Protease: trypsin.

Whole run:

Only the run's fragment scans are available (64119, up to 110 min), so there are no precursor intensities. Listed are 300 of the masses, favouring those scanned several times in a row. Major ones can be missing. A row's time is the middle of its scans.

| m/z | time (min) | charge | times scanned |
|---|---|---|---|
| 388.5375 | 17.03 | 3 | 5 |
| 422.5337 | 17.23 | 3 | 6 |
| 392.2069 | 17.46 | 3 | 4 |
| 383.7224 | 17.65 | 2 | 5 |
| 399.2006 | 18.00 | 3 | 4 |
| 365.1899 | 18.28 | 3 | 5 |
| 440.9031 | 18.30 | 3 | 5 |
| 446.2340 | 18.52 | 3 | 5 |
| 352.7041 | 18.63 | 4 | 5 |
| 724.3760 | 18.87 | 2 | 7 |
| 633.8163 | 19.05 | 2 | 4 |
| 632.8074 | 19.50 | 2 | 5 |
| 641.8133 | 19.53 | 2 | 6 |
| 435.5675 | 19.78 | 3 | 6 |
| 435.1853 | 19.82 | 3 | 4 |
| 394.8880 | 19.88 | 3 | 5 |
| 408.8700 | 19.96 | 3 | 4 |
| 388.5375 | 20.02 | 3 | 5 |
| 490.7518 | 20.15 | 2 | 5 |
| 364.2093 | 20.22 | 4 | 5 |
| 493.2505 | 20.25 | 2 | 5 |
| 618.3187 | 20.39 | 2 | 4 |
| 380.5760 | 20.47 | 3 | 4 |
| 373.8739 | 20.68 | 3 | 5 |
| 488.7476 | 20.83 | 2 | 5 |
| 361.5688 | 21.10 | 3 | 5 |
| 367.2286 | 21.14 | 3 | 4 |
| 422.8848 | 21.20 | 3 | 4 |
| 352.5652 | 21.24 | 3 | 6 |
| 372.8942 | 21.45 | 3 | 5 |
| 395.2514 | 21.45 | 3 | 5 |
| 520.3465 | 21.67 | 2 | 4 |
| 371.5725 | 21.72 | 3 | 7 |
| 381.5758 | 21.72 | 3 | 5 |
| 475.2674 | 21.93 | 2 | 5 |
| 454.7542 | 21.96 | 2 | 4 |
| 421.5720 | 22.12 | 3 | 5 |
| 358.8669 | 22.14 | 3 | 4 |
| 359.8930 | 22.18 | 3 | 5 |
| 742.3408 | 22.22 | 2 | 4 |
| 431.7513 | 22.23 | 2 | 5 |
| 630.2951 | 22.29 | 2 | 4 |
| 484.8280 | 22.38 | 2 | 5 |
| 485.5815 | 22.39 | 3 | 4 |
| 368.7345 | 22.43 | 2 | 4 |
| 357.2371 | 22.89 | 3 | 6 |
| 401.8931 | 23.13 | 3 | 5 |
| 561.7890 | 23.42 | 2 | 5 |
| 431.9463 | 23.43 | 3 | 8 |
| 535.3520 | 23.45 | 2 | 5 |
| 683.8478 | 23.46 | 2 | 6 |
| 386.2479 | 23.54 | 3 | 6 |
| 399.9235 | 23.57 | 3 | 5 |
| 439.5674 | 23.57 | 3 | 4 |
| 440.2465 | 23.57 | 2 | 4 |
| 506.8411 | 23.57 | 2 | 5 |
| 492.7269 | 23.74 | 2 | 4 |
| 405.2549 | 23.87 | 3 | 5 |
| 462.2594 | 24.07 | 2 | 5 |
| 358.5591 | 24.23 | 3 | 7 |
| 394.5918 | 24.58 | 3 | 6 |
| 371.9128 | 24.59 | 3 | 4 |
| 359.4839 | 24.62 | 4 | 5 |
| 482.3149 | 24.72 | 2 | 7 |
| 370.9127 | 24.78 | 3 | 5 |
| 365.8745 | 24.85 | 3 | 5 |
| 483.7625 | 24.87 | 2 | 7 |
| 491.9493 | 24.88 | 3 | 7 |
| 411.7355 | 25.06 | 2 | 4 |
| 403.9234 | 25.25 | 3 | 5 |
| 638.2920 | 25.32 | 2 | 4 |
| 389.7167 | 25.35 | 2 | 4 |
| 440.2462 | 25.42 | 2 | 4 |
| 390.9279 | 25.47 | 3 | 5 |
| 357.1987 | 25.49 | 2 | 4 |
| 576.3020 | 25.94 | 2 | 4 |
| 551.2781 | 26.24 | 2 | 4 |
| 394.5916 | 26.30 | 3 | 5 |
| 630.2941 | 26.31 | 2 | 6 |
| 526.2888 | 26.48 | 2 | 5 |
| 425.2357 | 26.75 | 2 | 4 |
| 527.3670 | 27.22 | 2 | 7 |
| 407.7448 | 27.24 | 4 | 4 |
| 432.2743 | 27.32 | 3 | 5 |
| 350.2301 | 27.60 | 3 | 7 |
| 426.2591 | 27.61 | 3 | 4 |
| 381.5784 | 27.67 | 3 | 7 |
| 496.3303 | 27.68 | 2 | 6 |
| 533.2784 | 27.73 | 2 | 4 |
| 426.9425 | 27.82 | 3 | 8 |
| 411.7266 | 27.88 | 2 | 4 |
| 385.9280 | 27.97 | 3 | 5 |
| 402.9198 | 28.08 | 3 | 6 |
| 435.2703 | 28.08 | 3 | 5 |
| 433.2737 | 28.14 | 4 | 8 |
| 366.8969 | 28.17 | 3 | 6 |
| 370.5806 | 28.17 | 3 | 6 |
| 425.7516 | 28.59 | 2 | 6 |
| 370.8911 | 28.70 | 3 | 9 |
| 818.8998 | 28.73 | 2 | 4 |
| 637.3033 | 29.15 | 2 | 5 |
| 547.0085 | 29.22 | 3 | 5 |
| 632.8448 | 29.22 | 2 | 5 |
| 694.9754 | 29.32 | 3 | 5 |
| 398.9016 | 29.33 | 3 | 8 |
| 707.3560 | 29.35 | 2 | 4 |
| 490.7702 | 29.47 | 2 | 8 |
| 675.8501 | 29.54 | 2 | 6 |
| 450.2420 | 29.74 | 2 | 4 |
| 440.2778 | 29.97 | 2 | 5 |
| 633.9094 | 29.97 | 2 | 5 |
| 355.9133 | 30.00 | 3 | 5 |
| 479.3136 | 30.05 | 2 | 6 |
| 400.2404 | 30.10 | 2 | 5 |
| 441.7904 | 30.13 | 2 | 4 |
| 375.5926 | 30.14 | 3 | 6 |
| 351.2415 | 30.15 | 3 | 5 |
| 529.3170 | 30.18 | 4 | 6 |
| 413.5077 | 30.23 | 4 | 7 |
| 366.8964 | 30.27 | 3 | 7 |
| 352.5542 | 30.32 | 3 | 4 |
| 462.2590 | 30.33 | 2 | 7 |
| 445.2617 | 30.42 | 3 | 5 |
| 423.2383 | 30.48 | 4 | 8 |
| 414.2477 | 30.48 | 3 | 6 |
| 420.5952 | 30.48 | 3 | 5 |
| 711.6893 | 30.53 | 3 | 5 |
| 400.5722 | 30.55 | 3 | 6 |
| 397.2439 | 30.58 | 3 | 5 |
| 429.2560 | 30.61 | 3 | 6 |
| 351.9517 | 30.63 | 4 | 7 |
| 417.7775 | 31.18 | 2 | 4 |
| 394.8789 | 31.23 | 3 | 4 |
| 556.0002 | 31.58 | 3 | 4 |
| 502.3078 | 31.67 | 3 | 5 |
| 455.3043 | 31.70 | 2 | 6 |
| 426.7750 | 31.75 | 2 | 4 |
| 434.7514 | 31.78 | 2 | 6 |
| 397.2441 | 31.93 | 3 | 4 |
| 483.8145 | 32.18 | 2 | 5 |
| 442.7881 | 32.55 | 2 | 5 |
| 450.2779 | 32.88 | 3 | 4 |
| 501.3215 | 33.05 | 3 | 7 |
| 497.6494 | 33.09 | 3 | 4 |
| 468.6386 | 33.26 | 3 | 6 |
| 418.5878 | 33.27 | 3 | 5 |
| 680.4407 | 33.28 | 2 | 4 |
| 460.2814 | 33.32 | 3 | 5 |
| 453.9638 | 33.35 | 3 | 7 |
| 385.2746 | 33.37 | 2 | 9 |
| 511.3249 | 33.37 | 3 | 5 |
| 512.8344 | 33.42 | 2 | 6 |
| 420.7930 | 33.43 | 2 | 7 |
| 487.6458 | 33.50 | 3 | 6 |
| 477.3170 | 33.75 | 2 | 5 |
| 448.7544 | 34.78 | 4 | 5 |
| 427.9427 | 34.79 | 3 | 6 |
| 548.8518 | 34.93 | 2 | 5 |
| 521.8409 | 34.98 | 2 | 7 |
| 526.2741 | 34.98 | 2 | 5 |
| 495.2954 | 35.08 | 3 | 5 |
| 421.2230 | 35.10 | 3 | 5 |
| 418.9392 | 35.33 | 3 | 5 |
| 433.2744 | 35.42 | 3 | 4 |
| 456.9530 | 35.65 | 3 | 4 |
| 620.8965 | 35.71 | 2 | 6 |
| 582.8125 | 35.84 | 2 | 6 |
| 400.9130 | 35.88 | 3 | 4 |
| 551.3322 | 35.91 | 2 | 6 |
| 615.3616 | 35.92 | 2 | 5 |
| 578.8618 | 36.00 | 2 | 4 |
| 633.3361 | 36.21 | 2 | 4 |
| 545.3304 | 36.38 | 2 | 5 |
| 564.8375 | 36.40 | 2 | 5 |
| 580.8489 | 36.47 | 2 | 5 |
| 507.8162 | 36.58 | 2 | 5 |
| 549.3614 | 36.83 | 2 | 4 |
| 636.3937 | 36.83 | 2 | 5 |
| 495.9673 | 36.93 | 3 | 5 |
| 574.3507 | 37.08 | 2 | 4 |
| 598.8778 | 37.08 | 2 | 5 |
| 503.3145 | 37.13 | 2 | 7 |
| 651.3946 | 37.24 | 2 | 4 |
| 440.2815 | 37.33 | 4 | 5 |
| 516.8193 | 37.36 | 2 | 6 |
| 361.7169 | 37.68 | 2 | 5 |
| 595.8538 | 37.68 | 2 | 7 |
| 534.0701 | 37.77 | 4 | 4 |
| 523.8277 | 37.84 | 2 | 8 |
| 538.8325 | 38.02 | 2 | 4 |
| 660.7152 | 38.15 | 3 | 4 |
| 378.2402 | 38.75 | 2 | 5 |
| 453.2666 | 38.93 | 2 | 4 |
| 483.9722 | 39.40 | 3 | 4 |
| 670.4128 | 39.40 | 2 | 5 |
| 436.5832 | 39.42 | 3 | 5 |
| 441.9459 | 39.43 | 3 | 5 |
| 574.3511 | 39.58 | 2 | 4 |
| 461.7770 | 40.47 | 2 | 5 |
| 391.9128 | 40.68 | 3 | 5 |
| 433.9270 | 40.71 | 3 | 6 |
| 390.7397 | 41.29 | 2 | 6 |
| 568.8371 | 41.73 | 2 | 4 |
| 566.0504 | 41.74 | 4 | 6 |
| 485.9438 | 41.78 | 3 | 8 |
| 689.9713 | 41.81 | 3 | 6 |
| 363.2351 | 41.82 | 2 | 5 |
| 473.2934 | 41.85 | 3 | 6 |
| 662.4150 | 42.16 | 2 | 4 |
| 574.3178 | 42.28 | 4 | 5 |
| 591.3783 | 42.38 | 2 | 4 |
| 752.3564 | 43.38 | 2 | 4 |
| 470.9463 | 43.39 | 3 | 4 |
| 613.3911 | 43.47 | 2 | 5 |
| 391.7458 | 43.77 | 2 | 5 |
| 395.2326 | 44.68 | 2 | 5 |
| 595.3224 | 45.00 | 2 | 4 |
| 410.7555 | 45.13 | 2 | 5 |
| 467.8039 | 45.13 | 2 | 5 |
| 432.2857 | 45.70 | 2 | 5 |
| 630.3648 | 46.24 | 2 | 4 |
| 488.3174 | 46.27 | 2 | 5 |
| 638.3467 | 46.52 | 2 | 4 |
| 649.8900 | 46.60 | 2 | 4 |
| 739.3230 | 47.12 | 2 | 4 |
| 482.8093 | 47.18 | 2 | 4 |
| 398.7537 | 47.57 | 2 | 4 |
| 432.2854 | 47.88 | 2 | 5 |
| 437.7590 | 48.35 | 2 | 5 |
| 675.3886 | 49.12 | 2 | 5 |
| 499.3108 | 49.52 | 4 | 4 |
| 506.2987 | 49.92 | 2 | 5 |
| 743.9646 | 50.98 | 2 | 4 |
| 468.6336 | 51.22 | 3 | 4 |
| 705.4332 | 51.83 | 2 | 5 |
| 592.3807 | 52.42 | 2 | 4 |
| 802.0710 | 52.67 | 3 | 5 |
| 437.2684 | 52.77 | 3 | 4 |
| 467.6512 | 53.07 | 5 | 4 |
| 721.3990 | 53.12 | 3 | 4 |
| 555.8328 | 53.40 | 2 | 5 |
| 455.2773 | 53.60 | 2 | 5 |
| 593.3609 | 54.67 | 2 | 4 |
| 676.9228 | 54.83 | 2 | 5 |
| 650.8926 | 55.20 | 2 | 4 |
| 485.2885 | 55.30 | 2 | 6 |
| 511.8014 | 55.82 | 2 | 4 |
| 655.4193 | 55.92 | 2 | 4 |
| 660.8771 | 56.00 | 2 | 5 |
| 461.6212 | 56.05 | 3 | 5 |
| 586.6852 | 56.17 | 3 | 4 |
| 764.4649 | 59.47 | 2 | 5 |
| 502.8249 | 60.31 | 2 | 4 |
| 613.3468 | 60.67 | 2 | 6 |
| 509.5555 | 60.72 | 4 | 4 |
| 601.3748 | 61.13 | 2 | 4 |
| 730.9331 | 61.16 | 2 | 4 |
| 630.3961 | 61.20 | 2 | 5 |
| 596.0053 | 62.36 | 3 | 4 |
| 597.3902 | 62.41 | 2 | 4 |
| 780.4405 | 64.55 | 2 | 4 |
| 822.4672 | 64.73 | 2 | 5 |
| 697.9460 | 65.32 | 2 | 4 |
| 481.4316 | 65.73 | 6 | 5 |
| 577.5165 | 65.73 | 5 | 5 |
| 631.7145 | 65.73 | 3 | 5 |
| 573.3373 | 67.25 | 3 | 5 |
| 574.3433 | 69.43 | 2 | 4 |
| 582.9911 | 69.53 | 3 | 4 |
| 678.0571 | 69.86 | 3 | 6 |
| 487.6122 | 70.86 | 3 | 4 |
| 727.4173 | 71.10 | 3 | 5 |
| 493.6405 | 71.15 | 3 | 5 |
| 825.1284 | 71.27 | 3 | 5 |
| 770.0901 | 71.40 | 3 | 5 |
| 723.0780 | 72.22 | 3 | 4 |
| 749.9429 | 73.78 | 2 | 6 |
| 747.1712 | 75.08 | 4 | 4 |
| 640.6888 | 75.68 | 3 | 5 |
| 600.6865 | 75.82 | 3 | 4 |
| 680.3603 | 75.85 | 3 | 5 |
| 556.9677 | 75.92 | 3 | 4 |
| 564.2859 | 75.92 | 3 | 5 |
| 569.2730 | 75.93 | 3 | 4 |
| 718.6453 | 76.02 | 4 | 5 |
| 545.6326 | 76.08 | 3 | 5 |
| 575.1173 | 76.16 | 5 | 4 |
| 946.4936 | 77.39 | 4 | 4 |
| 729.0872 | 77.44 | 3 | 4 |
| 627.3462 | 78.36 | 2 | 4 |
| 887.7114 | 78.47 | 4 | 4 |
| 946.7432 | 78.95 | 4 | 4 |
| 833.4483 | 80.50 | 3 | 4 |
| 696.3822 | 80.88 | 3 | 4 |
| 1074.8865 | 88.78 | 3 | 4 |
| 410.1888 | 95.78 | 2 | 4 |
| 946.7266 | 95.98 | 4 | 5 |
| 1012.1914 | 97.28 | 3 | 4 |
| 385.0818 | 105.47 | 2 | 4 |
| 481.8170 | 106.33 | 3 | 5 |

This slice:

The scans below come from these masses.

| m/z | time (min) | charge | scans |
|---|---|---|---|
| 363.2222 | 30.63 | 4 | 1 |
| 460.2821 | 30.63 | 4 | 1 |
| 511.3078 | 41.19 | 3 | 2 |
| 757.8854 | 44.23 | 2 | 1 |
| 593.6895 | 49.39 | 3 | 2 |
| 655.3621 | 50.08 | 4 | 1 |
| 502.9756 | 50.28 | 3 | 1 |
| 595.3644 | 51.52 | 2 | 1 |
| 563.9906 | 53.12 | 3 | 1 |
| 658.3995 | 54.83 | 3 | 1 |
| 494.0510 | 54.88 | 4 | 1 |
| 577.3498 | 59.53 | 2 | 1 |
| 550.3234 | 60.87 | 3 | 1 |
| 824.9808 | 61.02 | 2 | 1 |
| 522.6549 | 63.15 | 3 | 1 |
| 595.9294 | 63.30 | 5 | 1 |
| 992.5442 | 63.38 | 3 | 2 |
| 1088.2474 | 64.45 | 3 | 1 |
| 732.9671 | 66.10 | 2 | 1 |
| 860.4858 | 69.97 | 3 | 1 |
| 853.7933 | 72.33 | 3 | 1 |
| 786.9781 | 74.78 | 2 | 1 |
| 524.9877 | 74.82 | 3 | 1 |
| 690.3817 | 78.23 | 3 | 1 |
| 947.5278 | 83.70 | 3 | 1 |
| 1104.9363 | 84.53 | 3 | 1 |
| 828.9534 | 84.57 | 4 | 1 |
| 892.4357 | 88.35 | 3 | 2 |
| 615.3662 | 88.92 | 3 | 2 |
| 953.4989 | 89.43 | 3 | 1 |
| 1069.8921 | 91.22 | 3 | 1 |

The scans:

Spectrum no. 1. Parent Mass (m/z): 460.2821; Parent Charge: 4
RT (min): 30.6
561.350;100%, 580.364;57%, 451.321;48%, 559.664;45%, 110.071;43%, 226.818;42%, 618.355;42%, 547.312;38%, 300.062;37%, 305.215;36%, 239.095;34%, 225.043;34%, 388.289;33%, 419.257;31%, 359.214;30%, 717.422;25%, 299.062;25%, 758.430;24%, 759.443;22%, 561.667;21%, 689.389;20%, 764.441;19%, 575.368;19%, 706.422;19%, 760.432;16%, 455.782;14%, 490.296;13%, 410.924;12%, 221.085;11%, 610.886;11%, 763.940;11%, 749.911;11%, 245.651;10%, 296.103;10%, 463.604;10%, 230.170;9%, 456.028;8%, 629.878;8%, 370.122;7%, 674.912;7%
Fragment assignments:
* 451.32 = y1
* 580.36 = y2
* 717.42 = y3
* 359.21 = y3^2
* 575.37 = y4^2
* 610.89 = y5^2
* 674.91 = y7^2
* 419.26 = b1
* 490.30 = b2
* 547.31 = b3
* 618.36 = b4
* 689.39 = b5
* 561.35 = b6^2
* 629.88 = b7^2
* 455.78 = p-H2O^4
* 456.03 = p-NH3^4
* 110.07 = imm(H)
* 305.22 = cleaved tag
Match: (+304.21)-NAGAAK(+304.21)HEK(+304.21)
Chance of being right: 99%

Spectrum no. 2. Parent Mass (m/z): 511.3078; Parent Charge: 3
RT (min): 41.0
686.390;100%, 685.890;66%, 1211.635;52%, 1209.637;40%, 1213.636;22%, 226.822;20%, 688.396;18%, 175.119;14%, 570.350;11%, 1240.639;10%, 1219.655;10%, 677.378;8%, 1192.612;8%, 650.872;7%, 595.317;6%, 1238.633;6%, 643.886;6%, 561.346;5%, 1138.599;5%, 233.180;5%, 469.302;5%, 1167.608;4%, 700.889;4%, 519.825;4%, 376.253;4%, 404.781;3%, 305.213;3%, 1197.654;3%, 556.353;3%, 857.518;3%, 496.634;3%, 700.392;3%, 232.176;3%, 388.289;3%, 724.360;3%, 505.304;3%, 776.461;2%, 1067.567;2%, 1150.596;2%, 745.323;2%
Fragment assignments:
* 175.12 = y1
* 595.32 = y5
* 724.36 = y6
* 376.25 = b1
* 404.78 = b2^2
* 469.30 = b3^2
* 519.83 = b4^2
* 570.35 = b5^2
* 643.89 = b6^2
* 561.35 = b5-H2O^2
* 505.30 = p-H2O^3
* 305.21 = cleaved tag
Match: (+304.21)-AK(+304.21)ETTFAR
Chance of being right: 90%

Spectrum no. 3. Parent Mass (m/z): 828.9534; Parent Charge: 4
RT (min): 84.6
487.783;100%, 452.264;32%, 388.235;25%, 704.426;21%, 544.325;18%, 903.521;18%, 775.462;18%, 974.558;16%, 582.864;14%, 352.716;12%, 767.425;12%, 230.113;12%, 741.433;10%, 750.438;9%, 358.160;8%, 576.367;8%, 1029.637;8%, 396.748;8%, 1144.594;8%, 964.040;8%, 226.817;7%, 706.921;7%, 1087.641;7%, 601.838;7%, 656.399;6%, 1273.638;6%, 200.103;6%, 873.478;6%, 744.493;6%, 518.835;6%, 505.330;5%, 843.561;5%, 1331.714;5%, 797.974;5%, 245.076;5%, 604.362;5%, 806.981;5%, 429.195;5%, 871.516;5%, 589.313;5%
Fragment assignments:
* 873.48 = y7
* 1144.59 = y10
* 1273.64 = y11
* 518.84 = b4^2
* 582.86 = b5^2
* 656.40 = b6^2
* 706.92 = b7^2
* 750.44 = b8^2
* 806.98 = b9^2
* 964.04 = b12^2
* 797.97 = b9-H2O^2
Match: (+304.21)-DK(+304.21)LAQFTSLQADLEN(+0.98)GVNLEQTIR
Chance of being right: 85%
Next best: something else (confidence 15%)

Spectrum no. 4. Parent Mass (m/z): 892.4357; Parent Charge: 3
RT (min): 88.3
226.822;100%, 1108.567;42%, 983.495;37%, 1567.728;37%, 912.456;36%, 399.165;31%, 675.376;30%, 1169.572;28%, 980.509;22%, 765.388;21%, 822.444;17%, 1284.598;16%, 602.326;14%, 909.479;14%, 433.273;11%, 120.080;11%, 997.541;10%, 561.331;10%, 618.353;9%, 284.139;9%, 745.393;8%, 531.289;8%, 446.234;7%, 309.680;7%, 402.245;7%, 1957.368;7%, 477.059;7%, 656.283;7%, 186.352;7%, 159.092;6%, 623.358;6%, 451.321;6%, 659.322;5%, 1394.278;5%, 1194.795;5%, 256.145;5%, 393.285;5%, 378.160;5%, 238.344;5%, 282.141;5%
Fragment assignments:
* 402.25 = y3
* 531.29 = y4
* 602.33 = y5
* 765.39 = y6
* 912.46 = y7
* 983.50 = y8
* 1169.57 = y9
* 1284.60 = y10
* 1567.73 = y12
* 433.27 = b1
* 561.33 = b2
* 618.35 = b3
* 675.38 = b4
* 822.44 = b5
* 909.48 = b6
* 980.51 = b7
* 1108.57 = b8
* 256.15 = internal PW-CO
* 284.14 = internal PW
* 399.17 = internal PWD
* 656.28 = internal PWDWA
* 120.08 = imm(F)
* 159.09 = imm(W)
Match: (+304.21)-QQGGFSAQPWDWAFYAEQVR
Chance of being right: 99%

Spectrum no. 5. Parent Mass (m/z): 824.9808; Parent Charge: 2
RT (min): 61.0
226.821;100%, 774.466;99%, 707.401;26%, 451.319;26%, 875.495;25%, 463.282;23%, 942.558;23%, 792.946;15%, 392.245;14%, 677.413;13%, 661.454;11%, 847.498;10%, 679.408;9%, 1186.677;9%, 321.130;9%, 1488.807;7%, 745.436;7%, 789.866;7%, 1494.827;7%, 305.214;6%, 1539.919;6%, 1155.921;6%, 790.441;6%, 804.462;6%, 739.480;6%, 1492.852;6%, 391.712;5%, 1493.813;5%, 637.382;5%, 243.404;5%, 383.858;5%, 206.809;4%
Fragment assignments:
* 451.32 = y1
* 677.41 = y3
* 774.47 = y4
* 942.56 = y6
* 1186.68 = y8
* 392.25 = b1
* 463.28 = b2
* 707.40 = b4
* 804.46 = b5
* 875.50 = b6
* 679.41 = a4
* 847.50 = a6
* 305.21 = cleaved tag
Match: (+304.21)-SAPFPAPPEK(+304.21)
Chance of being right: 99%

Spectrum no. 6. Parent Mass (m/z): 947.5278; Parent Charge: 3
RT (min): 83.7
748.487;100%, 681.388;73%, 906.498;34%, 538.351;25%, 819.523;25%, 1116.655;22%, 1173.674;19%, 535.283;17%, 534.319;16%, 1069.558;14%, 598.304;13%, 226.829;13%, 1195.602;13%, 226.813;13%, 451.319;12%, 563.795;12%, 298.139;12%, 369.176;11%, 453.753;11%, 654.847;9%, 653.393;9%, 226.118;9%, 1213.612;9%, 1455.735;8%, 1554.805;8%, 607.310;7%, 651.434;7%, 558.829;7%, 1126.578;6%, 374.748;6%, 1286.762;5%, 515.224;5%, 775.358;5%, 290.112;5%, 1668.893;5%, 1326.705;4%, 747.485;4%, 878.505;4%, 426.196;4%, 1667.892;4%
Fragment assignments:
* 451.32 = y1
* 538.35 = y2
* 651.43 = y3
* 748.49 = y4
* 374.75 = y4^2
* 819.52 = y5
* 1116.66 = y8
* 558.83 = y8^2
* 1173.67 = y9
* 1286.76 = y10
* 534.32 = b2
* 681.39 = b3
* 906.50 = b5
* 1069.56 = b6
* 1126.58 = b7
* 1213.61 = b8
* 1326.71 = b9
* 1455.74 = b10
* 1554.81 = b11
* 1667.89 = b12
* 1195.60 = b8-H2O
* 653.39 = a3
* 878.51 = a5
* 226.12 = internal PQ
* 298.14 = internal PAE
* 369.18 = internal PAEA
* 1668.89 = b12 isotope
Match: (+304.21)-TQFPQYGSIEVLGPAEAPLSK(+304.21)
Chance of being right: 99%

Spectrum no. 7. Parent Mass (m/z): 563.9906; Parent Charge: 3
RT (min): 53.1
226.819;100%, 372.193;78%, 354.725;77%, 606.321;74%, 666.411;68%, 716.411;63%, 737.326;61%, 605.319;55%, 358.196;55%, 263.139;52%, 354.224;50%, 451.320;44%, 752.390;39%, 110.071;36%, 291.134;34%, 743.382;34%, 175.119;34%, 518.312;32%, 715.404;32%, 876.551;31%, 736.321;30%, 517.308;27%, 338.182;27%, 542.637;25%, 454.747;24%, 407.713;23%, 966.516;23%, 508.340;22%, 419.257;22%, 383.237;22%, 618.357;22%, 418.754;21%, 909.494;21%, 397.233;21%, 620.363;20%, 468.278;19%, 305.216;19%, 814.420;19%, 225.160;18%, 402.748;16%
Fragment assignments:
* 451.32 = y1
* 666.41 = y3
* 876.55 = y5
* 606.32 = b2
* 743.38 = b3
* 372.19 = b3^2
* 814.42 = b4
* 407.71 = b4^2
* 110.07 = imm(H)
* 305.22 = cleaved tag
Match: (+304.21)-WDHAPISQK(+304.21)
Chance of being right: 98%

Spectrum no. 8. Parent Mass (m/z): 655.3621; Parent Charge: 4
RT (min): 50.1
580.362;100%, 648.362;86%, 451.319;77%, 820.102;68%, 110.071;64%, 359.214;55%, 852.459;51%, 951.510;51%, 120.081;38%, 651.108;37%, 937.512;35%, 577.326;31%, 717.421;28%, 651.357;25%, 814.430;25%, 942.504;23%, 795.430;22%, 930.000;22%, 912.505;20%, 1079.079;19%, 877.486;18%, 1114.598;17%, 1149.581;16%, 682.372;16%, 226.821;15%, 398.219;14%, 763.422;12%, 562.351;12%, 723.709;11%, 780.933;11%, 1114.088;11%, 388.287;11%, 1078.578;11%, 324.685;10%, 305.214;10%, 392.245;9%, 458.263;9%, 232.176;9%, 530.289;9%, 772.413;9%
Fragment assignments:
* 451.32 = y1
* 580.36 = y2
* 717.42 = y3
* 359.21 = y3^2
* 458.26 = y5^2
* 530.29 = y7^2
* 763.42 = y11^2
* 912.51 = y14^2
* 1078.58 = y18^2
* 1114.09 = y19^2
* 392.25 = b1
* 577.33 = b4
* 648.36 = b5
* 795.43 = b6
* 682.37 = b11^2
* 852.46 = b15^2
* 951.51 = b17^2
* 562.35 = y2-H2O
* 942.50 = b17-H2O^2
* 651.11 = p-NH3^4
* 110.07 = imm(H)
* 120.08 = imm(F)
* 305.21 = cleaved tag
* 651.36 = p-NH3^4 isotope
* 1079.08 = y18^2 isotope
* 1114.60 = y19^2 isotope
Match: (+304.21)-SAGGAFANINRPVSGPTHEK(+304.21)
Chance of being right: 99%

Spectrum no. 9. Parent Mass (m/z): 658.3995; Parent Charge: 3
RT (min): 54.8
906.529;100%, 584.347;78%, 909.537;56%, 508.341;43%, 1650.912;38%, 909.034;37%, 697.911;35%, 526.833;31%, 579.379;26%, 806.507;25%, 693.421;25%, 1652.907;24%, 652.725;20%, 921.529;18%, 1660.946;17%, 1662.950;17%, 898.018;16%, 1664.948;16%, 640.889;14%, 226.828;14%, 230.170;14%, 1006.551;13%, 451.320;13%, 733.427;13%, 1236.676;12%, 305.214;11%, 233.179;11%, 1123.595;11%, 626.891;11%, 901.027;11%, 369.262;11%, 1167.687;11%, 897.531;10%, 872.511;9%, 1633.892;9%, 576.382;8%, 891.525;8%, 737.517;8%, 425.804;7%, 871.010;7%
Fragment assignments:
* 451.32 = y1
* 508.34 = y2
* 579.38 = y3
* 693.42 = y4
* 806.51 = y5
* 921.53 = y6
* 1123.60 = y8
* 1236.68 = y9
* 737.52 = b1
* 369.26 = b1^2
* 425.80 = b2^2
* 526.83 = b4^2
* 1167.69 = b5
* 584.35 = b5^2
* 640.89 = b6^2
* 697.91 = b7^2
* 733.43 = b8^2
* 652.73 = p-NH3^3
* 305.21 = cleaved tag
Match: (+304.21)-K(+304.21)LSDDLNAGK(+304.21)
Chance of being right: 99%

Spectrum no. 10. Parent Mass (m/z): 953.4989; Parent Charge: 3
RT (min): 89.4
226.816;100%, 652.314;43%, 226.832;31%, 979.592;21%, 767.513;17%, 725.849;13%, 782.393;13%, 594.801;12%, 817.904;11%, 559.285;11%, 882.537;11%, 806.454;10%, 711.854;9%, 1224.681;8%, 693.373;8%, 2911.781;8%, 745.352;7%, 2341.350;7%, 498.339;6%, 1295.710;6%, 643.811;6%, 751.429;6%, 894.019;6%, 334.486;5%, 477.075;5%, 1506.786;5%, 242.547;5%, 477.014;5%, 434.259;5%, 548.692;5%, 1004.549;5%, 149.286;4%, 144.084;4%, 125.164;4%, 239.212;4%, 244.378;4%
Fragment assignments:
* 498.34 = y4
* 767.51 = y7
* 882.54 = y8
* 979.59 = y9
* 1224.68 = y11
* 1295.71 = y12
* 434.26 = b1
* 751.43 = b4
* 559.29 = b7^2
* 594.80 = b8^2
* 652.31 = b9^2
* 725.85 = b10^2
* 782.39 = b11^2
* 817.90 = b12^2
Match: (+304.21)-EFGINHDADFLAMNPN(+0.98)GLVPLLR
Chance of being right: 99%

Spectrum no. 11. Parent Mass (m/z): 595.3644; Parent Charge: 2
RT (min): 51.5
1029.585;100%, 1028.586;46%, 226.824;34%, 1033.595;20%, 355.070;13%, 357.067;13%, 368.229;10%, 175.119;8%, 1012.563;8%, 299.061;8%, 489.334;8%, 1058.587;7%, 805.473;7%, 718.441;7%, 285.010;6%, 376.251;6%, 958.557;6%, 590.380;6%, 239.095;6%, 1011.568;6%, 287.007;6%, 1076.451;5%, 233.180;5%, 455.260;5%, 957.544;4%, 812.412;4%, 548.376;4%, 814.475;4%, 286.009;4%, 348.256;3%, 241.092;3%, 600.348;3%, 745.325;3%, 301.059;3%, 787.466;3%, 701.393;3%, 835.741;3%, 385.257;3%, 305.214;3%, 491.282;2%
Fragment assignments:
* 175.12 = y1
* 385.26 = y3
* 600.35 = y5
* 701.39 = y6
* 814.48 = y7
* 376.25 = b1
* 489.33 = b2
* 590.38 = b3
* 718.44 = b4
* 805.47 = b5
* 368.23 = y3-NH3
* 455.26 = y4-NH3
* 787.47 = b5-H2O
* 348.26 = a1
* 305.21 = cleaved tag
Match: (+304.21)-ALTQSPLR
Chance of being right: 99%

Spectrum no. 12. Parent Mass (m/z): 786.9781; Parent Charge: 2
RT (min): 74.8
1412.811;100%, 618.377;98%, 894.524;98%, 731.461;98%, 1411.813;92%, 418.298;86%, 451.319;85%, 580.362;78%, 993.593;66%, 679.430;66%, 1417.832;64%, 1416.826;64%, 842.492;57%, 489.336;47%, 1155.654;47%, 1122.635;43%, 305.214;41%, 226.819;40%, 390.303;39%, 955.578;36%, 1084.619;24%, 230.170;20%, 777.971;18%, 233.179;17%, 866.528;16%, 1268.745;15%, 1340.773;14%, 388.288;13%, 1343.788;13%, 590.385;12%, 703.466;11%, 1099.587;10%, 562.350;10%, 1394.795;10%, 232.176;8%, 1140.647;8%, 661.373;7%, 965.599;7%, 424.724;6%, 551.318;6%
Fragment assignments:
* 451.32 = y1
* 580.36 = y2
* 679.43 = y3
* 842.49 = y4
* 955.58 = y5
* 1084.62 = y6
* 1155.65 = y7
* 418.30 = b1
* 489.34 = b2
* 618.38 = b3
* 731.46 = b4
* 894.52 = b5
* 993.59 = b6
* 1122.64 = b7
* 562.35 = y2-H2O
* 390.30 = a1
* 590.39 = a3
* 703.47 = a4
* 866.53 = a5
* 965.60 = a6
* 777.97 = p-H2O^2
* 305.21 = cleaved tag
Match: (+304.21)-LAELYVEK(+304.21)
Chance of being right: 99%

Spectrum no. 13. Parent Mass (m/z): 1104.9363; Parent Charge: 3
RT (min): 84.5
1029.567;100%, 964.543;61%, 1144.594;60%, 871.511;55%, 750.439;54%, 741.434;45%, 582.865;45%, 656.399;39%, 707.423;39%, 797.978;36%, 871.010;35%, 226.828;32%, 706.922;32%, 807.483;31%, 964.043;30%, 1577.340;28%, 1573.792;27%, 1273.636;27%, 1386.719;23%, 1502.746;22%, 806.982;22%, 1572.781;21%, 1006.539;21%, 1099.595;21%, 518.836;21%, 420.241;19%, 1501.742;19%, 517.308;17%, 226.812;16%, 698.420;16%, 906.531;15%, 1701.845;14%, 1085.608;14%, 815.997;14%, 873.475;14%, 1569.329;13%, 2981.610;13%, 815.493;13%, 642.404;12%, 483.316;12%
Same neutral mass as scan 3, in a different charge state and at about the same time. Shared peaks include scan 3's b6^2, b7^2, b8^2, b9^2, b12^2, y7, y10 and y11.
Fragment assignments:
* 517.31 = y4
* 873.48 = y7
* 1029.57 = y9
* 1144.59 = y10
* 1273.64 = y11
* 1386.72 = y12
* 1501.74 = y13
* 1572.78 = y14
* 420.24 = b1
* 483.32 = b3^2
* 518.84 = b4^2
* 582.87 = b5^2
* 656.40 = b6^2
* 706.92 = b7^2
* 750.44 = b8^2
* 806.98 = b9^2
* 871.01 = b10^2
* 906.53 = b11^2
* 964.04 = b12^2
* 797.98 = b9-H2O^2
* 707.42 = b7^2 isotope
* 807.48 = b9^2 isotope
* 871.51 = b10^2 isotope
* 964.54 = b12^2 isotope
* 1502.75 = y13 isotope
* 1573.79 = y14 isotope
Match: (+304.21)-DK(+304.21)LAQFTSLQADLEN(+0.98)GVNLEQTIR
Chance of being right: 99%

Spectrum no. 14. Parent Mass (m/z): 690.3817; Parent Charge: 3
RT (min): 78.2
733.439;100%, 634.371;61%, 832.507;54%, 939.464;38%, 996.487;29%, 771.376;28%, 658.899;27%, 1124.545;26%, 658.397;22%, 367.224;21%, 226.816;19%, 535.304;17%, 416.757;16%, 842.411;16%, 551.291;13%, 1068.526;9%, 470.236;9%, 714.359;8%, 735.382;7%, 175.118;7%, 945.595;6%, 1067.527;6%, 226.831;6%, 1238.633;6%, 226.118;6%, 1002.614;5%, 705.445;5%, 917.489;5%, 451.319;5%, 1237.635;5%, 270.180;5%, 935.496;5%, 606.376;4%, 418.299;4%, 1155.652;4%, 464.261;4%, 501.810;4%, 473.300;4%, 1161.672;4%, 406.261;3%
Fragment assignments:
* 175.12 = y1
* 464.26 = y4
* 551.29 = y5
* 714.36 = y6
* 771.38 = y7
* 842.41 = y8
* 939.46 = y9
* 470.24 = y9^2
* 996.49 = y10
* 1067.53 = y11
* 1124.55 = y12
* 1237.64 = y13
* 406.26 = b1
* 535.30 = b2
* 634.37 = b3
* 733.44 = b4
* 832.51 = b5
* 945.60 = b6
* 1002.61 = b7
* 606.38 = a3
* 705.45 = a4
* 226.12 = internal AGP
* 270.18 = internal VLG
* 1238.63 = y13 isotope
Match: (+304.21)-TQ(+0.98)VVVLGAGPAGYSAAFR
Chance of being right: 99%

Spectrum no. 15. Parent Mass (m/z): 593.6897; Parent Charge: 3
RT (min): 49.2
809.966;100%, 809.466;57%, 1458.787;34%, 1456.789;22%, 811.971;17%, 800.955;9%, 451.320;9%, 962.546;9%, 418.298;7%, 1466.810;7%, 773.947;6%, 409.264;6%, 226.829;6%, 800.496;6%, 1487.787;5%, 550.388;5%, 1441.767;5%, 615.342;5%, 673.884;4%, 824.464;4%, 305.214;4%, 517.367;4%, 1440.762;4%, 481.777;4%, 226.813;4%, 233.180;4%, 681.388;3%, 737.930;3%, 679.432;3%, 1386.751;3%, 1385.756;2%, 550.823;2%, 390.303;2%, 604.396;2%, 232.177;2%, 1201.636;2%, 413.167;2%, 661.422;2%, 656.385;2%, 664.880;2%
Fragment assignments:
* 451.32 = y1
* 550.39 = y2
* 679.43 = y3
* 962.55 = y6
* 481.78 = y6^2
* 681.39 = y10^2
* 418.30 = b1
* 517.37 = b2
* 604.40 = b3
* 661.42 = b4
* 409.26 = b5^2
* 550.82 = b8^2
* 615.34 = b9^2
* 664.88 = b10^2
* 800.50 = b5-NH3
* 390.30 = a1
* 305.21 = cleaved tag
Match: (+304.21)-LVSGRPGEEVK(+304.21)
Chance of being right: 99%

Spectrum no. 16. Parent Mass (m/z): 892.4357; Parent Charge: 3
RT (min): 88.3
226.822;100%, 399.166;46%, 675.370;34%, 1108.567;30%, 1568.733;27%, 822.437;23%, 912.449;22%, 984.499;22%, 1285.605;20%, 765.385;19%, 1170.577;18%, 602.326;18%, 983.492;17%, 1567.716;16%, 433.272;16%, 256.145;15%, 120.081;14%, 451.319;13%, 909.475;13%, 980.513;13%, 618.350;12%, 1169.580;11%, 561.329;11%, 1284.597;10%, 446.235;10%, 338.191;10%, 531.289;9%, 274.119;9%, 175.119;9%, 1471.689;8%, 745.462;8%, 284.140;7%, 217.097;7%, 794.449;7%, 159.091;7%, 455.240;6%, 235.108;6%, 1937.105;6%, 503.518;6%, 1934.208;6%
The same precursor as scan 4 and at about the same time. Recurring here: scan 4's y4, y5, y6, y7, y8, y9, y10 and y12.
Fragment assignments:
* 175.12 = y1
* 531.29 = y4
* 602.33 = y5
* 765.39 = y6
* 912.45 = y7
* 983.49 = y8
* 1169.58 = y9
* 1284.60 = y10
* 1567.72 = y12
* 433.27 = b1
* 561.33 = b2
* 618.35 = b3
* 675.37 = b4
* 822.44 = b5
* 909.48 = b6
* 980.51 = b7
* 1108.57 = b8
* 794.45 = a5
* 217.10 = internal FS-H2O
* 235.11 = internal FS
* 256.15 = internal PW-CO
* 284.14 = internal PW
* 399.17 = internal PWD
* 120.08 = imm(F)
* 159.09 = imm(W)
* 1568.73 = y12 isotope
Match: (+304.21)-QQGGFSAQPWDWAFYAEQVR
Chance of being right: 99%

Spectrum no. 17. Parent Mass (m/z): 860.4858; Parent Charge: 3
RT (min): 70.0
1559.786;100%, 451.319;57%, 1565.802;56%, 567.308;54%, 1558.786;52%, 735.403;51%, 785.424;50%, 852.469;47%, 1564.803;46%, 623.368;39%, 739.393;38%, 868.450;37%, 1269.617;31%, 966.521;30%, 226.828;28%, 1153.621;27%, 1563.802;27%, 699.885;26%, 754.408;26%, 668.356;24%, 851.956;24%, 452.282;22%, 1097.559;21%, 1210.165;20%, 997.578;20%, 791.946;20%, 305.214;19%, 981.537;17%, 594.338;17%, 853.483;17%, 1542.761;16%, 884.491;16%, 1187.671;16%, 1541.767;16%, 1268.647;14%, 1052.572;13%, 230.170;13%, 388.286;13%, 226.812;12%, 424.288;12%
Fragment assignments:
* 785.42 = y7
* 884.49 = y8
* 997.58 = y9
* 1187.67 = b8
* 594.34 = b8^2
* 699.89 = b10^2
* 735.40 = b11^2
* 791.95 = b12^2
* 305.21 = cleaved tag
Match: (+304.21)-ARLEEGLNPNAILVPQQGVTR
Chance of being right: 85%
Next best: something else (confidence 15%)
Apparently also in the isolation window: (+304.21)-FDTALNMGDK(+304.21) (2+, m/z 860.46): y1 451.32, b2 567.31, y3 623.37, b3 668.36, b4 739.39, y4 754.41, y5 868.45, b6 966.52, y6 981.54, y7 1052.57, b7 1097.56, y8 1153.62, y9 1268.65

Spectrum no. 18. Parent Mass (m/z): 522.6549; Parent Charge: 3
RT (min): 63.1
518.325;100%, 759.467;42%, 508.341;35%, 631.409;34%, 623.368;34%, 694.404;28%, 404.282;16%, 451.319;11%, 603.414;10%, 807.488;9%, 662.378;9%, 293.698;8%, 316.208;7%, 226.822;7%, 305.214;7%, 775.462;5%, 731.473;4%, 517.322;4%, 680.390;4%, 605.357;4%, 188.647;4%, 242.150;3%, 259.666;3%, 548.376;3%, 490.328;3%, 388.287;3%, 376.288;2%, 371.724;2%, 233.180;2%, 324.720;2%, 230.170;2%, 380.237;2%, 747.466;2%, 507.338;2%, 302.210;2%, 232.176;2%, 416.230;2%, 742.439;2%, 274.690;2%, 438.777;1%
Fragment assignments:
* 451.32 = y1
* 508.34 = y2
* 623.37 = y3
* 694.40 = y4
* 807.49 = y5
* 404.28 = b1
* 518.33 = b2
* 631.41 = b3
* 759.47 = b4
* 605.36 = y3-H2O
* 742.44 = b4-NH3
* 376.29 = a1
* 490.33 = a2
* 603.41 = a3
* 731.47 = a4
* 242.15 = internal IQ
* 305.21 = cleaved tag
Match: (+304.21)-VNIQIADGK(+304.21)
Chance of being right: 99%

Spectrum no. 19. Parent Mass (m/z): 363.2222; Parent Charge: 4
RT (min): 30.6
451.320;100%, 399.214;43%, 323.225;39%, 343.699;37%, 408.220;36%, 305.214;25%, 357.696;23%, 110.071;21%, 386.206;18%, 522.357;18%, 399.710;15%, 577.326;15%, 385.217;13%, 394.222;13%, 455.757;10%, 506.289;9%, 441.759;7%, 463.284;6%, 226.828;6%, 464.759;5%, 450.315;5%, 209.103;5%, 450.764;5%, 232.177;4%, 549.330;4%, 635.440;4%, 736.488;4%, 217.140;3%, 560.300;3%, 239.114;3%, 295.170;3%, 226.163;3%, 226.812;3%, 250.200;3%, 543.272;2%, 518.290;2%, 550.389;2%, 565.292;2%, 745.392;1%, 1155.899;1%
Fragment assignments:
* 451.32 = y1
* 226.16 = y1^2
* 522.36 = y2
* 635.44 = y3
* 736.49 = y4
* 506.29 = b2
* 577.33 = b3
* 357.70 = b4^2
* 408.22 = b5^2
* 464.76 = b6^2
* 560.30 = b3-NH3
* 399.21 = b5-H2O^2
* 399.71 = b5-NH3^2
* 455.76 = b6-H2O^2
* 549.33 = a3
* 209.10 = internal AH
* 239.11 = internal HT
* 110.07 = imm(H)
* 305.21 = cleaved tag
Match: (+304.21)-NSAHTLAK(+304.21)
Chance of being right: 99%

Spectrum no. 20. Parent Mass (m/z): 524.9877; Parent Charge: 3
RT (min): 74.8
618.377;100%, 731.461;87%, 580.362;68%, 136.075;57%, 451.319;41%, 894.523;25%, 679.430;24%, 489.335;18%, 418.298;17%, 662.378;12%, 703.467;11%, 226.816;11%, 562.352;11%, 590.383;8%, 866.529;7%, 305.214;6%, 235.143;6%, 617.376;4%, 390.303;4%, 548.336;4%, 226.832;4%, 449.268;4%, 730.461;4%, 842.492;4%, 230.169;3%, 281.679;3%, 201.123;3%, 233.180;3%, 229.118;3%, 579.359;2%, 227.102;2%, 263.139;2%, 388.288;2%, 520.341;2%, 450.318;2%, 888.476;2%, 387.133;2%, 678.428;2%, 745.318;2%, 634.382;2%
The same neutral mass as scan 12, at another charge and at about the same time. Shared peaks include scan 12's b2, b3, b4, b5, y1, y2, y3 and y4.
Fragment assignments:
* 451.32 = y1
* 580.36 = y2
* 679.43 = y3
* 842.49 = y4
* 418.30 = b1
* 489.34 = b2
* 618.38 = b3
* 731.46 = b4
* 894.52 = b5
* 562.35 = y2-H2O
* 281.68 = y2-H2O^2
* 390.30 = a1
* 590.38 = a3
* 703.47 = a4
* 866.53 = a5
* 201.12 = internal VE-CO
* 229.12 = internal VE
* 235.14 = internal YV-CO
* 263.14 = internal YV
* 136.08 = imm(Y)
* 305.21 = cleaved tag
Match: (+304.21)-LAELYVEK(+304.21)
Chance of being right: 99%

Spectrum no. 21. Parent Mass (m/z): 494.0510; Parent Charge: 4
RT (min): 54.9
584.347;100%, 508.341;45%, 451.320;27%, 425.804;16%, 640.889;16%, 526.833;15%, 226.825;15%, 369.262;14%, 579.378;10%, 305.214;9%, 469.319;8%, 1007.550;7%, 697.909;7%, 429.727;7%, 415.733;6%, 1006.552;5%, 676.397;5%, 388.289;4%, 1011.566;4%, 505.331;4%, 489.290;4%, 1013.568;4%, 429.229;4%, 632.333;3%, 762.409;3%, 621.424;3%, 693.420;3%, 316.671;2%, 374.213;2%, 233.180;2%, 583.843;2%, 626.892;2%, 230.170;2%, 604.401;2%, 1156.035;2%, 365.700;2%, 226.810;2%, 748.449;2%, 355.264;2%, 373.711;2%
Same neutral mass as scan 9, in a different charge state and at about the same time. The peaks in common include scan 9's b4^2, b5^2, b6^2, b7^2, y1, y2, y3 and y4.
Fragment assignments:
* 451.32 = y1
* 508.34 = y2
* 579.38 = y3
* 693.42 = y4
* 369.26 = b1^2
* 425.80 = b2^2
* 469.32 = b3^2
* 526.83 = b4^2
* 584.35 = b5^2
* 640.89 = b6^2
* 697.91 = b7^2
* 676.40 = y4-NH3
* 305.21 = cleaved tag
Match: (+304.21)-K(+304.21)LSDDLNAGK(+304.21)
Chance of being right: 99%

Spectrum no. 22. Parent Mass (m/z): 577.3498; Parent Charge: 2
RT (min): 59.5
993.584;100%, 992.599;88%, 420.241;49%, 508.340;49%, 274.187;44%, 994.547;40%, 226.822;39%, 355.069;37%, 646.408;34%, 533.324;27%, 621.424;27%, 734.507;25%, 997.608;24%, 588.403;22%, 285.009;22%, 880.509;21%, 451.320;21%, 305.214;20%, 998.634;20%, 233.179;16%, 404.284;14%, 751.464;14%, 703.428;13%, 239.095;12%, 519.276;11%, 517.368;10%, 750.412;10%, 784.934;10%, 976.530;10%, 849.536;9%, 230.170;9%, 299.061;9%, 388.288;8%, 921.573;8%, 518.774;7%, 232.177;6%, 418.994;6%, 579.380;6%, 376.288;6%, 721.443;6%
Fragment assignments:
* 274.19 = y2
* 750.41 = y6
* 404.28 = b1
* 517.37 = b2
* 588.40 = b3
* 751.46 = b4
* 880.51 = b5
* 376.29 = a1
* 305.21 = cleaved tag
Match: (+304.21)-VLAYEVR
Chance of being right: 65%
Next best: (+304.21)-VIAYEVR (confidence 30%)
I/L variants: identical fragment masses.

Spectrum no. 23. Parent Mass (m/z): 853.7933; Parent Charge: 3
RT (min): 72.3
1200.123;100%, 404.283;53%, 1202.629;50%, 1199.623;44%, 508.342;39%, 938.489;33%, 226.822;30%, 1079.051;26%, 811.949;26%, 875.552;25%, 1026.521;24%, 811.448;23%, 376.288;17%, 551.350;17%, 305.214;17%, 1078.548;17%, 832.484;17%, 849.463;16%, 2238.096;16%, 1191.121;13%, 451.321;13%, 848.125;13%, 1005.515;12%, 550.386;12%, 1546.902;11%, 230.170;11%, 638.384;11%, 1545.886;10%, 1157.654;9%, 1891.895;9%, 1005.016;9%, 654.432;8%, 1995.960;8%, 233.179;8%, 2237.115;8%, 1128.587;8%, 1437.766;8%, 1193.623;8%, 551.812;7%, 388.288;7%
Fragment assignments:
* 451.32 = y1
* 508.34 = y2
* 849.46 = y5
* 551.81 = y7^2
* 1437.77 = y10
* 811.45 = y12^2
* 1005.02 = y16^2
* 1078.55 = y17^2
* 404.28 = b1
* 551.35 = b2
* 638.38 = b3
* 938.49 = b6
* 1026.52 = b16^2
* 376.29 = a1
* 848.13 = p-NH3^3
* 305.21 = cleaved tag
* 811.95 = y12^2 isotope
* 1005.52 = y16^2 isotope
* 1079.05 = y17^2 isotope
Match: (+304.21)-VFSQGDIASFTPRPEDGK(+304.21)
Chance of being right: 99%

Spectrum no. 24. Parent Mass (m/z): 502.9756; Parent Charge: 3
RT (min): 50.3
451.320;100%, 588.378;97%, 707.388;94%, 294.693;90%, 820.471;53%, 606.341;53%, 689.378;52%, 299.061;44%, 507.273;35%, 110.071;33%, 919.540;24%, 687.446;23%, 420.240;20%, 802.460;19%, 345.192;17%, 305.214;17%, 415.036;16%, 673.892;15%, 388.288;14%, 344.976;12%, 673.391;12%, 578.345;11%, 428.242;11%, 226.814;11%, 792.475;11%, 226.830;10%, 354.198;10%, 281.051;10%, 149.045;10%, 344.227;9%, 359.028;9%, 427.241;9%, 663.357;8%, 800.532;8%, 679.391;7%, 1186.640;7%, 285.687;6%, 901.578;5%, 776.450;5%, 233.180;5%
Fragment assignments:
* 451.32 = y1
* 588.38 = y2
* 294.69 = y2^2
* 687.45 = y3
* 344.23 = y3^2
* 800.53 = y4
* 901.58 = y5
* 420.24 = b1
* 507.27 = b2
* 606.34 = b3
* 707.39 = b4
* 820.47 = b5
* 919.54 = b6
* 689.38 = b4-H2O
* 802.46 = b5-H2O
* 578.35 = a3
* 679.39 = a4
* 792.48 = a5
* 110.07 = imm(H)
* 305.21 = cleaved tag
Match: (+304.21)-DSVTLVHK(+304.21)
Chance of being right: 99%

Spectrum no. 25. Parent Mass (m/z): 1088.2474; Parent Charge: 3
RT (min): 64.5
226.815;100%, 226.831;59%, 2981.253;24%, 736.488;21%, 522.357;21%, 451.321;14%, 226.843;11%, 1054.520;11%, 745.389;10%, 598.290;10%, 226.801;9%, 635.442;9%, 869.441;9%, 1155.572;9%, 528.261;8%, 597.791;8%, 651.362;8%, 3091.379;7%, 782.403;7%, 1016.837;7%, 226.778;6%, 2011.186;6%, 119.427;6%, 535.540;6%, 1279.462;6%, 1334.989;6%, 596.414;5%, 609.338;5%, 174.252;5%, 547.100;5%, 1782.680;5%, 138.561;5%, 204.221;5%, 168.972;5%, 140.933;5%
Fragment assignments:
* 451.32 = y1
* 522.36 = y2
* 635.44 = y3
* 736.49 = y4
* 651.36 = b4
* 782.40 = b5
* 869.44 = b6
* 1054.52 = b8
* 1155.57 = b9
Match: (+304.21)-SASTMSNATGLQANVQNTSTGTVTLAK(+304.21) at M+1
Chance of being right: 90%

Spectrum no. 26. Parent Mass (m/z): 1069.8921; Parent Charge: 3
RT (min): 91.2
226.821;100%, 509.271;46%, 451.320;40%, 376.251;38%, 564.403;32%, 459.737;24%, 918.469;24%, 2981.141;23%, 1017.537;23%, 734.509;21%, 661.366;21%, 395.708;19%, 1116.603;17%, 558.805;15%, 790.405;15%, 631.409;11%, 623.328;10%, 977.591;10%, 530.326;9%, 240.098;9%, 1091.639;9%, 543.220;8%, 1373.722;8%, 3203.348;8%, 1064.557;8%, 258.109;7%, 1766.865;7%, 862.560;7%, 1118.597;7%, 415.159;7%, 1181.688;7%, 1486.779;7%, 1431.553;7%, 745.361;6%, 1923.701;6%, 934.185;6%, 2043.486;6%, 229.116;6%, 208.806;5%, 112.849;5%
Fragment assignments:
* 451.32 = y1
* 564.40 = y2
* 734.51 = y4
* 862.56 = y5
* 977.59 = y6
* 1091.64 = y7
* 376.25 = b1
* 530.33 = b3
* 661.37 = b4
* 790.41 = b5
* 918.47 = b6
* 1017.54 = b7
* 1116.60 = b8
* 1486.78 = b11
* 229.12 = internal VE
* 240.10 = internal EQ-H2O
* 258.11 = internal EQ
* 415.16 = internal NDQG
* 543.22 = internal PGMEQ
Match: (+304.21)-APGMEQVVEQIMNADAQNDQGLLK(+304.21)
Chance of being right: 99%

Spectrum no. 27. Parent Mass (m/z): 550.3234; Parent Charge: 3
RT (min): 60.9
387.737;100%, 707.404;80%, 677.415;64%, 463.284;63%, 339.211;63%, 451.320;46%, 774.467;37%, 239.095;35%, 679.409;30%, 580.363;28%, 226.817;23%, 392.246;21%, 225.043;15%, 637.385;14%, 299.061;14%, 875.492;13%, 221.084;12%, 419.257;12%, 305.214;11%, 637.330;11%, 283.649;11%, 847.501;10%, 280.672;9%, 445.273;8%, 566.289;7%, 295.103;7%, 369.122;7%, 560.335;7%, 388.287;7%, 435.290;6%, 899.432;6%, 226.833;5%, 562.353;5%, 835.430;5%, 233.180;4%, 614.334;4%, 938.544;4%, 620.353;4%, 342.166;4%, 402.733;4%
The same neutral mass as scan 5, at another charge and at about the same time. Recurring here: scan 5's b1, b2, b4, b6, y1, y3 and y4.
Fragment assignments:
* 451.32 = y1
* 580.36 = y2
* 677.42 = y3
* 339.21 = y3^2
* 774.47 = y4
* 387.74 = y4^2
* 392.25 = b1
* 463.28 = b2
* 560.34 = b3
* 707.40 = b4
* 875.49 = b6
* 562.35 = y2-H2O
* 620.35 = y9-H2O^2
* 445.27 = b2-H2O
* 435.29 = a2
* 679.41 = a4
* 847.50 = a6
* 305.21 = cleaved tag
Match: (+304.21)-SAPFPAPPEK(+304.21)
Chance of being right: 99%

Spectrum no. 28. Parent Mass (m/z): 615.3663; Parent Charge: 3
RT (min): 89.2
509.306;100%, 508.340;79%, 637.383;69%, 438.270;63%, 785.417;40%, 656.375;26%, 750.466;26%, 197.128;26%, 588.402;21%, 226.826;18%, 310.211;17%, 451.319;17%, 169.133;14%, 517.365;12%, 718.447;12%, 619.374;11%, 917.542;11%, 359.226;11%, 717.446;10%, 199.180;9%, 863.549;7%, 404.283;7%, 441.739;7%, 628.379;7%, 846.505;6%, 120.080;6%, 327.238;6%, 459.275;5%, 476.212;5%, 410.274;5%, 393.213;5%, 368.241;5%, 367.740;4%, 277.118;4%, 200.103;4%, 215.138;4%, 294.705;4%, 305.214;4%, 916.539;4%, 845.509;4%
Fragment assignments: nothing assigned
Match: unidentified

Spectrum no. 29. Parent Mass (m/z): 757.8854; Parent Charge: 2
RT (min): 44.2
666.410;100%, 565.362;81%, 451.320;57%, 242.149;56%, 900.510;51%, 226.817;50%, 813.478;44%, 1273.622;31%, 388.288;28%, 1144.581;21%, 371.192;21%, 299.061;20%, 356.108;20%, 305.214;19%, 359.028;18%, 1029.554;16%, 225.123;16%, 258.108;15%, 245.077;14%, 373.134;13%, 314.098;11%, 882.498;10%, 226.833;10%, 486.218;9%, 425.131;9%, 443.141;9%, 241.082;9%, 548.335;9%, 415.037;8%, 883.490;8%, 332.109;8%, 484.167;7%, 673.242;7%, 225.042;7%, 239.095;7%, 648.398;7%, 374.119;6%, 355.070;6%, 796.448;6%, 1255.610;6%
Fragment assignments:
* 451.32 = y1
* 565.36 = y2
* 666.41 = y3
* 813.48 = y4
* 900.51 = y5
* 1029.55 = y6
* 1144.58 = y7
* 1273.62 = y8
* 242.15 = b2
* 371.19 = b3
* 486.22 = b4
* 548.34 = y2-NH3
* 648.40 = y3-H2O
* 796.45 = y4-NH3
* 882.50 = y5-H2O
* 883.49 = y5-NH3
* 1255.61 = y8-H2O
* 225.12 = b2-NH3
* 245.08 = internal ED
* 258.11 = internal QE
* 314.10 = internal DES-H2O
* 332.11 = internal DES
* 356.11 = internal EDE-H2O
* 373.13 = internal QED
* 374.12 = internal EDE
* 305.21 = cleaved tag
Match: LQEDESFTNK(+304.21)
Chance of being right: 99%

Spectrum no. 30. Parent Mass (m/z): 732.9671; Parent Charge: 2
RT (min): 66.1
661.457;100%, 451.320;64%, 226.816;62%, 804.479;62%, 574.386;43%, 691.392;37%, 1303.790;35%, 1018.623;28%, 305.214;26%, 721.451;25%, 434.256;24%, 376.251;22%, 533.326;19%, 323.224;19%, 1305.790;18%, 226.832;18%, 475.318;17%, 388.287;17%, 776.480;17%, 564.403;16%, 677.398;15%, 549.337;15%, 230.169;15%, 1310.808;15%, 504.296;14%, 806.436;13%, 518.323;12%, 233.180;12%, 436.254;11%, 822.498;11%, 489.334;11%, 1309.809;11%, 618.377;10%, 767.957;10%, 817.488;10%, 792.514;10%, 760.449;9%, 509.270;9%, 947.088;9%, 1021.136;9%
Fragment assignments:
* 451.32 = y1
* 564.40 = y2
* 661.46 = y3
* 434.26 = b1
* 533.33 = b2
* 691.39 = b4
* 804.48 = b5
* 776.48 = a5
* 305.21 = cleaved tag
Match: (+304.21)-EVTGIPIK(+304.21)
Chance of being right: 90%

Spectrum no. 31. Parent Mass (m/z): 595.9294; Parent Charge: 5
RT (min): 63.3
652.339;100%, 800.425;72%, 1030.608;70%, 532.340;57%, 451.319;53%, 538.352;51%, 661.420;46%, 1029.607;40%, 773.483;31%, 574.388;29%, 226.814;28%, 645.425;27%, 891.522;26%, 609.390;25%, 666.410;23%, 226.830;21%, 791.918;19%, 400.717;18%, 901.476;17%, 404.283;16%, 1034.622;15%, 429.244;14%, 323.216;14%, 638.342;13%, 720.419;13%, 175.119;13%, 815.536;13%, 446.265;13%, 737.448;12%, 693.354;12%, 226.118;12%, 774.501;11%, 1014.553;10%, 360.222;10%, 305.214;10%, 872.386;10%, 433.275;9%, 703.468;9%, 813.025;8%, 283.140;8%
Fragment assignments:
* 451.32 = y1
* 538.35 = y2
* 666.41 = y4
* 891.52 = y6
* 446.27 = y6^2
* 720.42 = b4
* 429.24 = b5^2
* 652.34 = b9^2
* 791.92 = b12-H2O^2
* 305.21 = cleaved tag
Match: (+304.21)-SQTVHFQGNPVTVANSIPQAGSK(+304.21)
Chance of being right: 90%
Apparently also in the isolation window: (+304.21)-GAVIQLTPQTEAVR (3+, m/z 596.35): y1 175.12, b2 433.28, b3 532.34, b4 645.43, b5 773.48, y7 800.43, y8 901.48, y9 1014.55

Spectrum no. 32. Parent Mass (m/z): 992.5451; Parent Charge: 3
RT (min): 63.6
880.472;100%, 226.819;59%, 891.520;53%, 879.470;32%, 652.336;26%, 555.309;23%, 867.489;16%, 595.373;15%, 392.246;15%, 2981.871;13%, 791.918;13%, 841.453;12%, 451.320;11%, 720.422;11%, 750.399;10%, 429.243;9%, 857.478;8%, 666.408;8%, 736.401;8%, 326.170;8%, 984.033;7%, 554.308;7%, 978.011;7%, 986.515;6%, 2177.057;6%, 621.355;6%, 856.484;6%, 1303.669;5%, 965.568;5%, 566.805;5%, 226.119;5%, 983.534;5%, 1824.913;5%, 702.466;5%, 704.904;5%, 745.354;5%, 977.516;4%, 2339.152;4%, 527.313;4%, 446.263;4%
The same neutral mass as scan 31, in a different charge state and at about the same time. Shared peaks include scan 31's b4, b5^2, b9^2, y1, y4, y6 and y6^2.
Fragment assignments:
* 451.32 = y1
* 595.37 = y3
* 666.41 = y4
* 891.52 = y6
* 446.26 = y6^2
* 392.25 = b1
* 621.36 = b3
* 720.42 = b4
* 857.48 = b5
* 429.24 = b5^2
* 566.81 = b7^2
* 1303.67 = b9
* 652.34 = b9^2
* 750.40 = b11^2
* 986.52 = b16^2
* 791.92 = b12-H2O^2
* 841.45 = b13-H2O^2
* 977.52 = b16-H2O^2
* 978.01 = b16-NH3^2
* 226.12 = internal PQ
Match: (+304.21)-SQTVHFQGNPVTVANSIPQAGSK(+304.21)
Chance of being right: 99%

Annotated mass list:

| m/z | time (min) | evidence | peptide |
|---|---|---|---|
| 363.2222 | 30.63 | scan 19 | (+304.21)-NSAHTLAK(+304.21) |
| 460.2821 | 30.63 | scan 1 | (+304.21)-NAGAAK(+304.21)HEK(+304.21) |
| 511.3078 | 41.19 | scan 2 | (+304.21)-AK(+304.21)ETTFAR |
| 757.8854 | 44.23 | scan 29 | LQEDESFTNK(+304.21) |
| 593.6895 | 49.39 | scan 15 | (+304.21)-LVSGRPGEEVK(+304.21) |
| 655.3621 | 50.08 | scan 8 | (+304.21)-SAGGAFANINRPVSGPTHEK(+304.21) |
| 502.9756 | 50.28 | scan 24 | (+304.21)-DSVTLVHK(+304.21) |
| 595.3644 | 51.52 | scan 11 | (+304.21)-ALTQSPLR |
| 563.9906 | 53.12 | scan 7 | (+304.21)-WDHAPISQK(+304.21) |
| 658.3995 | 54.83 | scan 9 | (+304.21)-K(+304.21)LSDDLNAGK(+304.21) |
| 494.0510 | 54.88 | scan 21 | (+304.21)-K(+304.21)LSDDLNAGK(+304.21) |
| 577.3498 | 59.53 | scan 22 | (+304.21)-VLAYEVR (I or L uncertain) |
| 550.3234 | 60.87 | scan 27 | (+304.21)-SAPFPAPPEK(+304.21) |
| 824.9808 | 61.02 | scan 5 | (+304.21)-SAPFPAPPEK(+304.21) |
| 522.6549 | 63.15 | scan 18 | (+304.21)-VNIQIADGK(+304.21) |
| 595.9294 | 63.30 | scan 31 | (+304.21)-SQTVHFQGNPVTVANSIPQAGSK(+304.21) |
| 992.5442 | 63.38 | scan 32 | (+304.21)-SQTVHFQGNPVTVANSIPQAGSK(+304.21) |
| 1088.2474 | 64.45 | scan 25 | (+304.21)-SASTMSNATGLQANVQNTSTGTVTLAK(+304.21) at M+1 |
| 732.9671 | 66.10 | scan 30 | (+304.21)-EVTGIPIK(+304.21) |
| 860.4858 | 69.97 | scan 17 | (+304.21)-ARLEEGLNPNAILVPQQGVTR |
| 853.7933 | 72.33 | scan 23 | (+304.21)-VFSQGDIASFTPRPEDGK(+304.21) |
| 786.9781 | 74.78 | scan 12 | (+304.21)-LAELYVEK(+304.21) |
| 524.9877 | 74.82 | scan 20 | (+304.21)-LAELYVEK(+304.21) |
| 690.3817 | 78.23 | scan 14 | (+304.21)-TQ(+0.98)VVVLGAGPAGYSAAFR |
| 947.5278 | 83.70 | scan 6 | (+304.21)-TQFPQYGSIEVLGPAEAPLSK(+304.21) |
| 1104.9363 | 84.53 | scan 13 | (+304.21)-DK(+304.21)LAQFTSLQADLEN(+0.98)GVNLEQTIR |
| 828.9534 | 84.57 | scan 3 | (+304.21)-DK(+304.21)LAQFTSLQADLEN(+0.98)GVNLEQTIR |
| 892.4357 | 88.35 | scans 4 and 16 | (+304.21)-QQGGFSAQPWDWAFYAEQVR |
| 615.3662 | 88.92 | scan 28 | not assigned |
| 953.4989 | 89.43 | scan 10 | (+304.21)-EFGINHDADFLAMNPN(+0.98)GLVPLLR |
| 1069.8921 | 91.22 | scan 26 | (+304.21)-APGMEQVVEQIMNADAQNDQGLLK(+304.21) |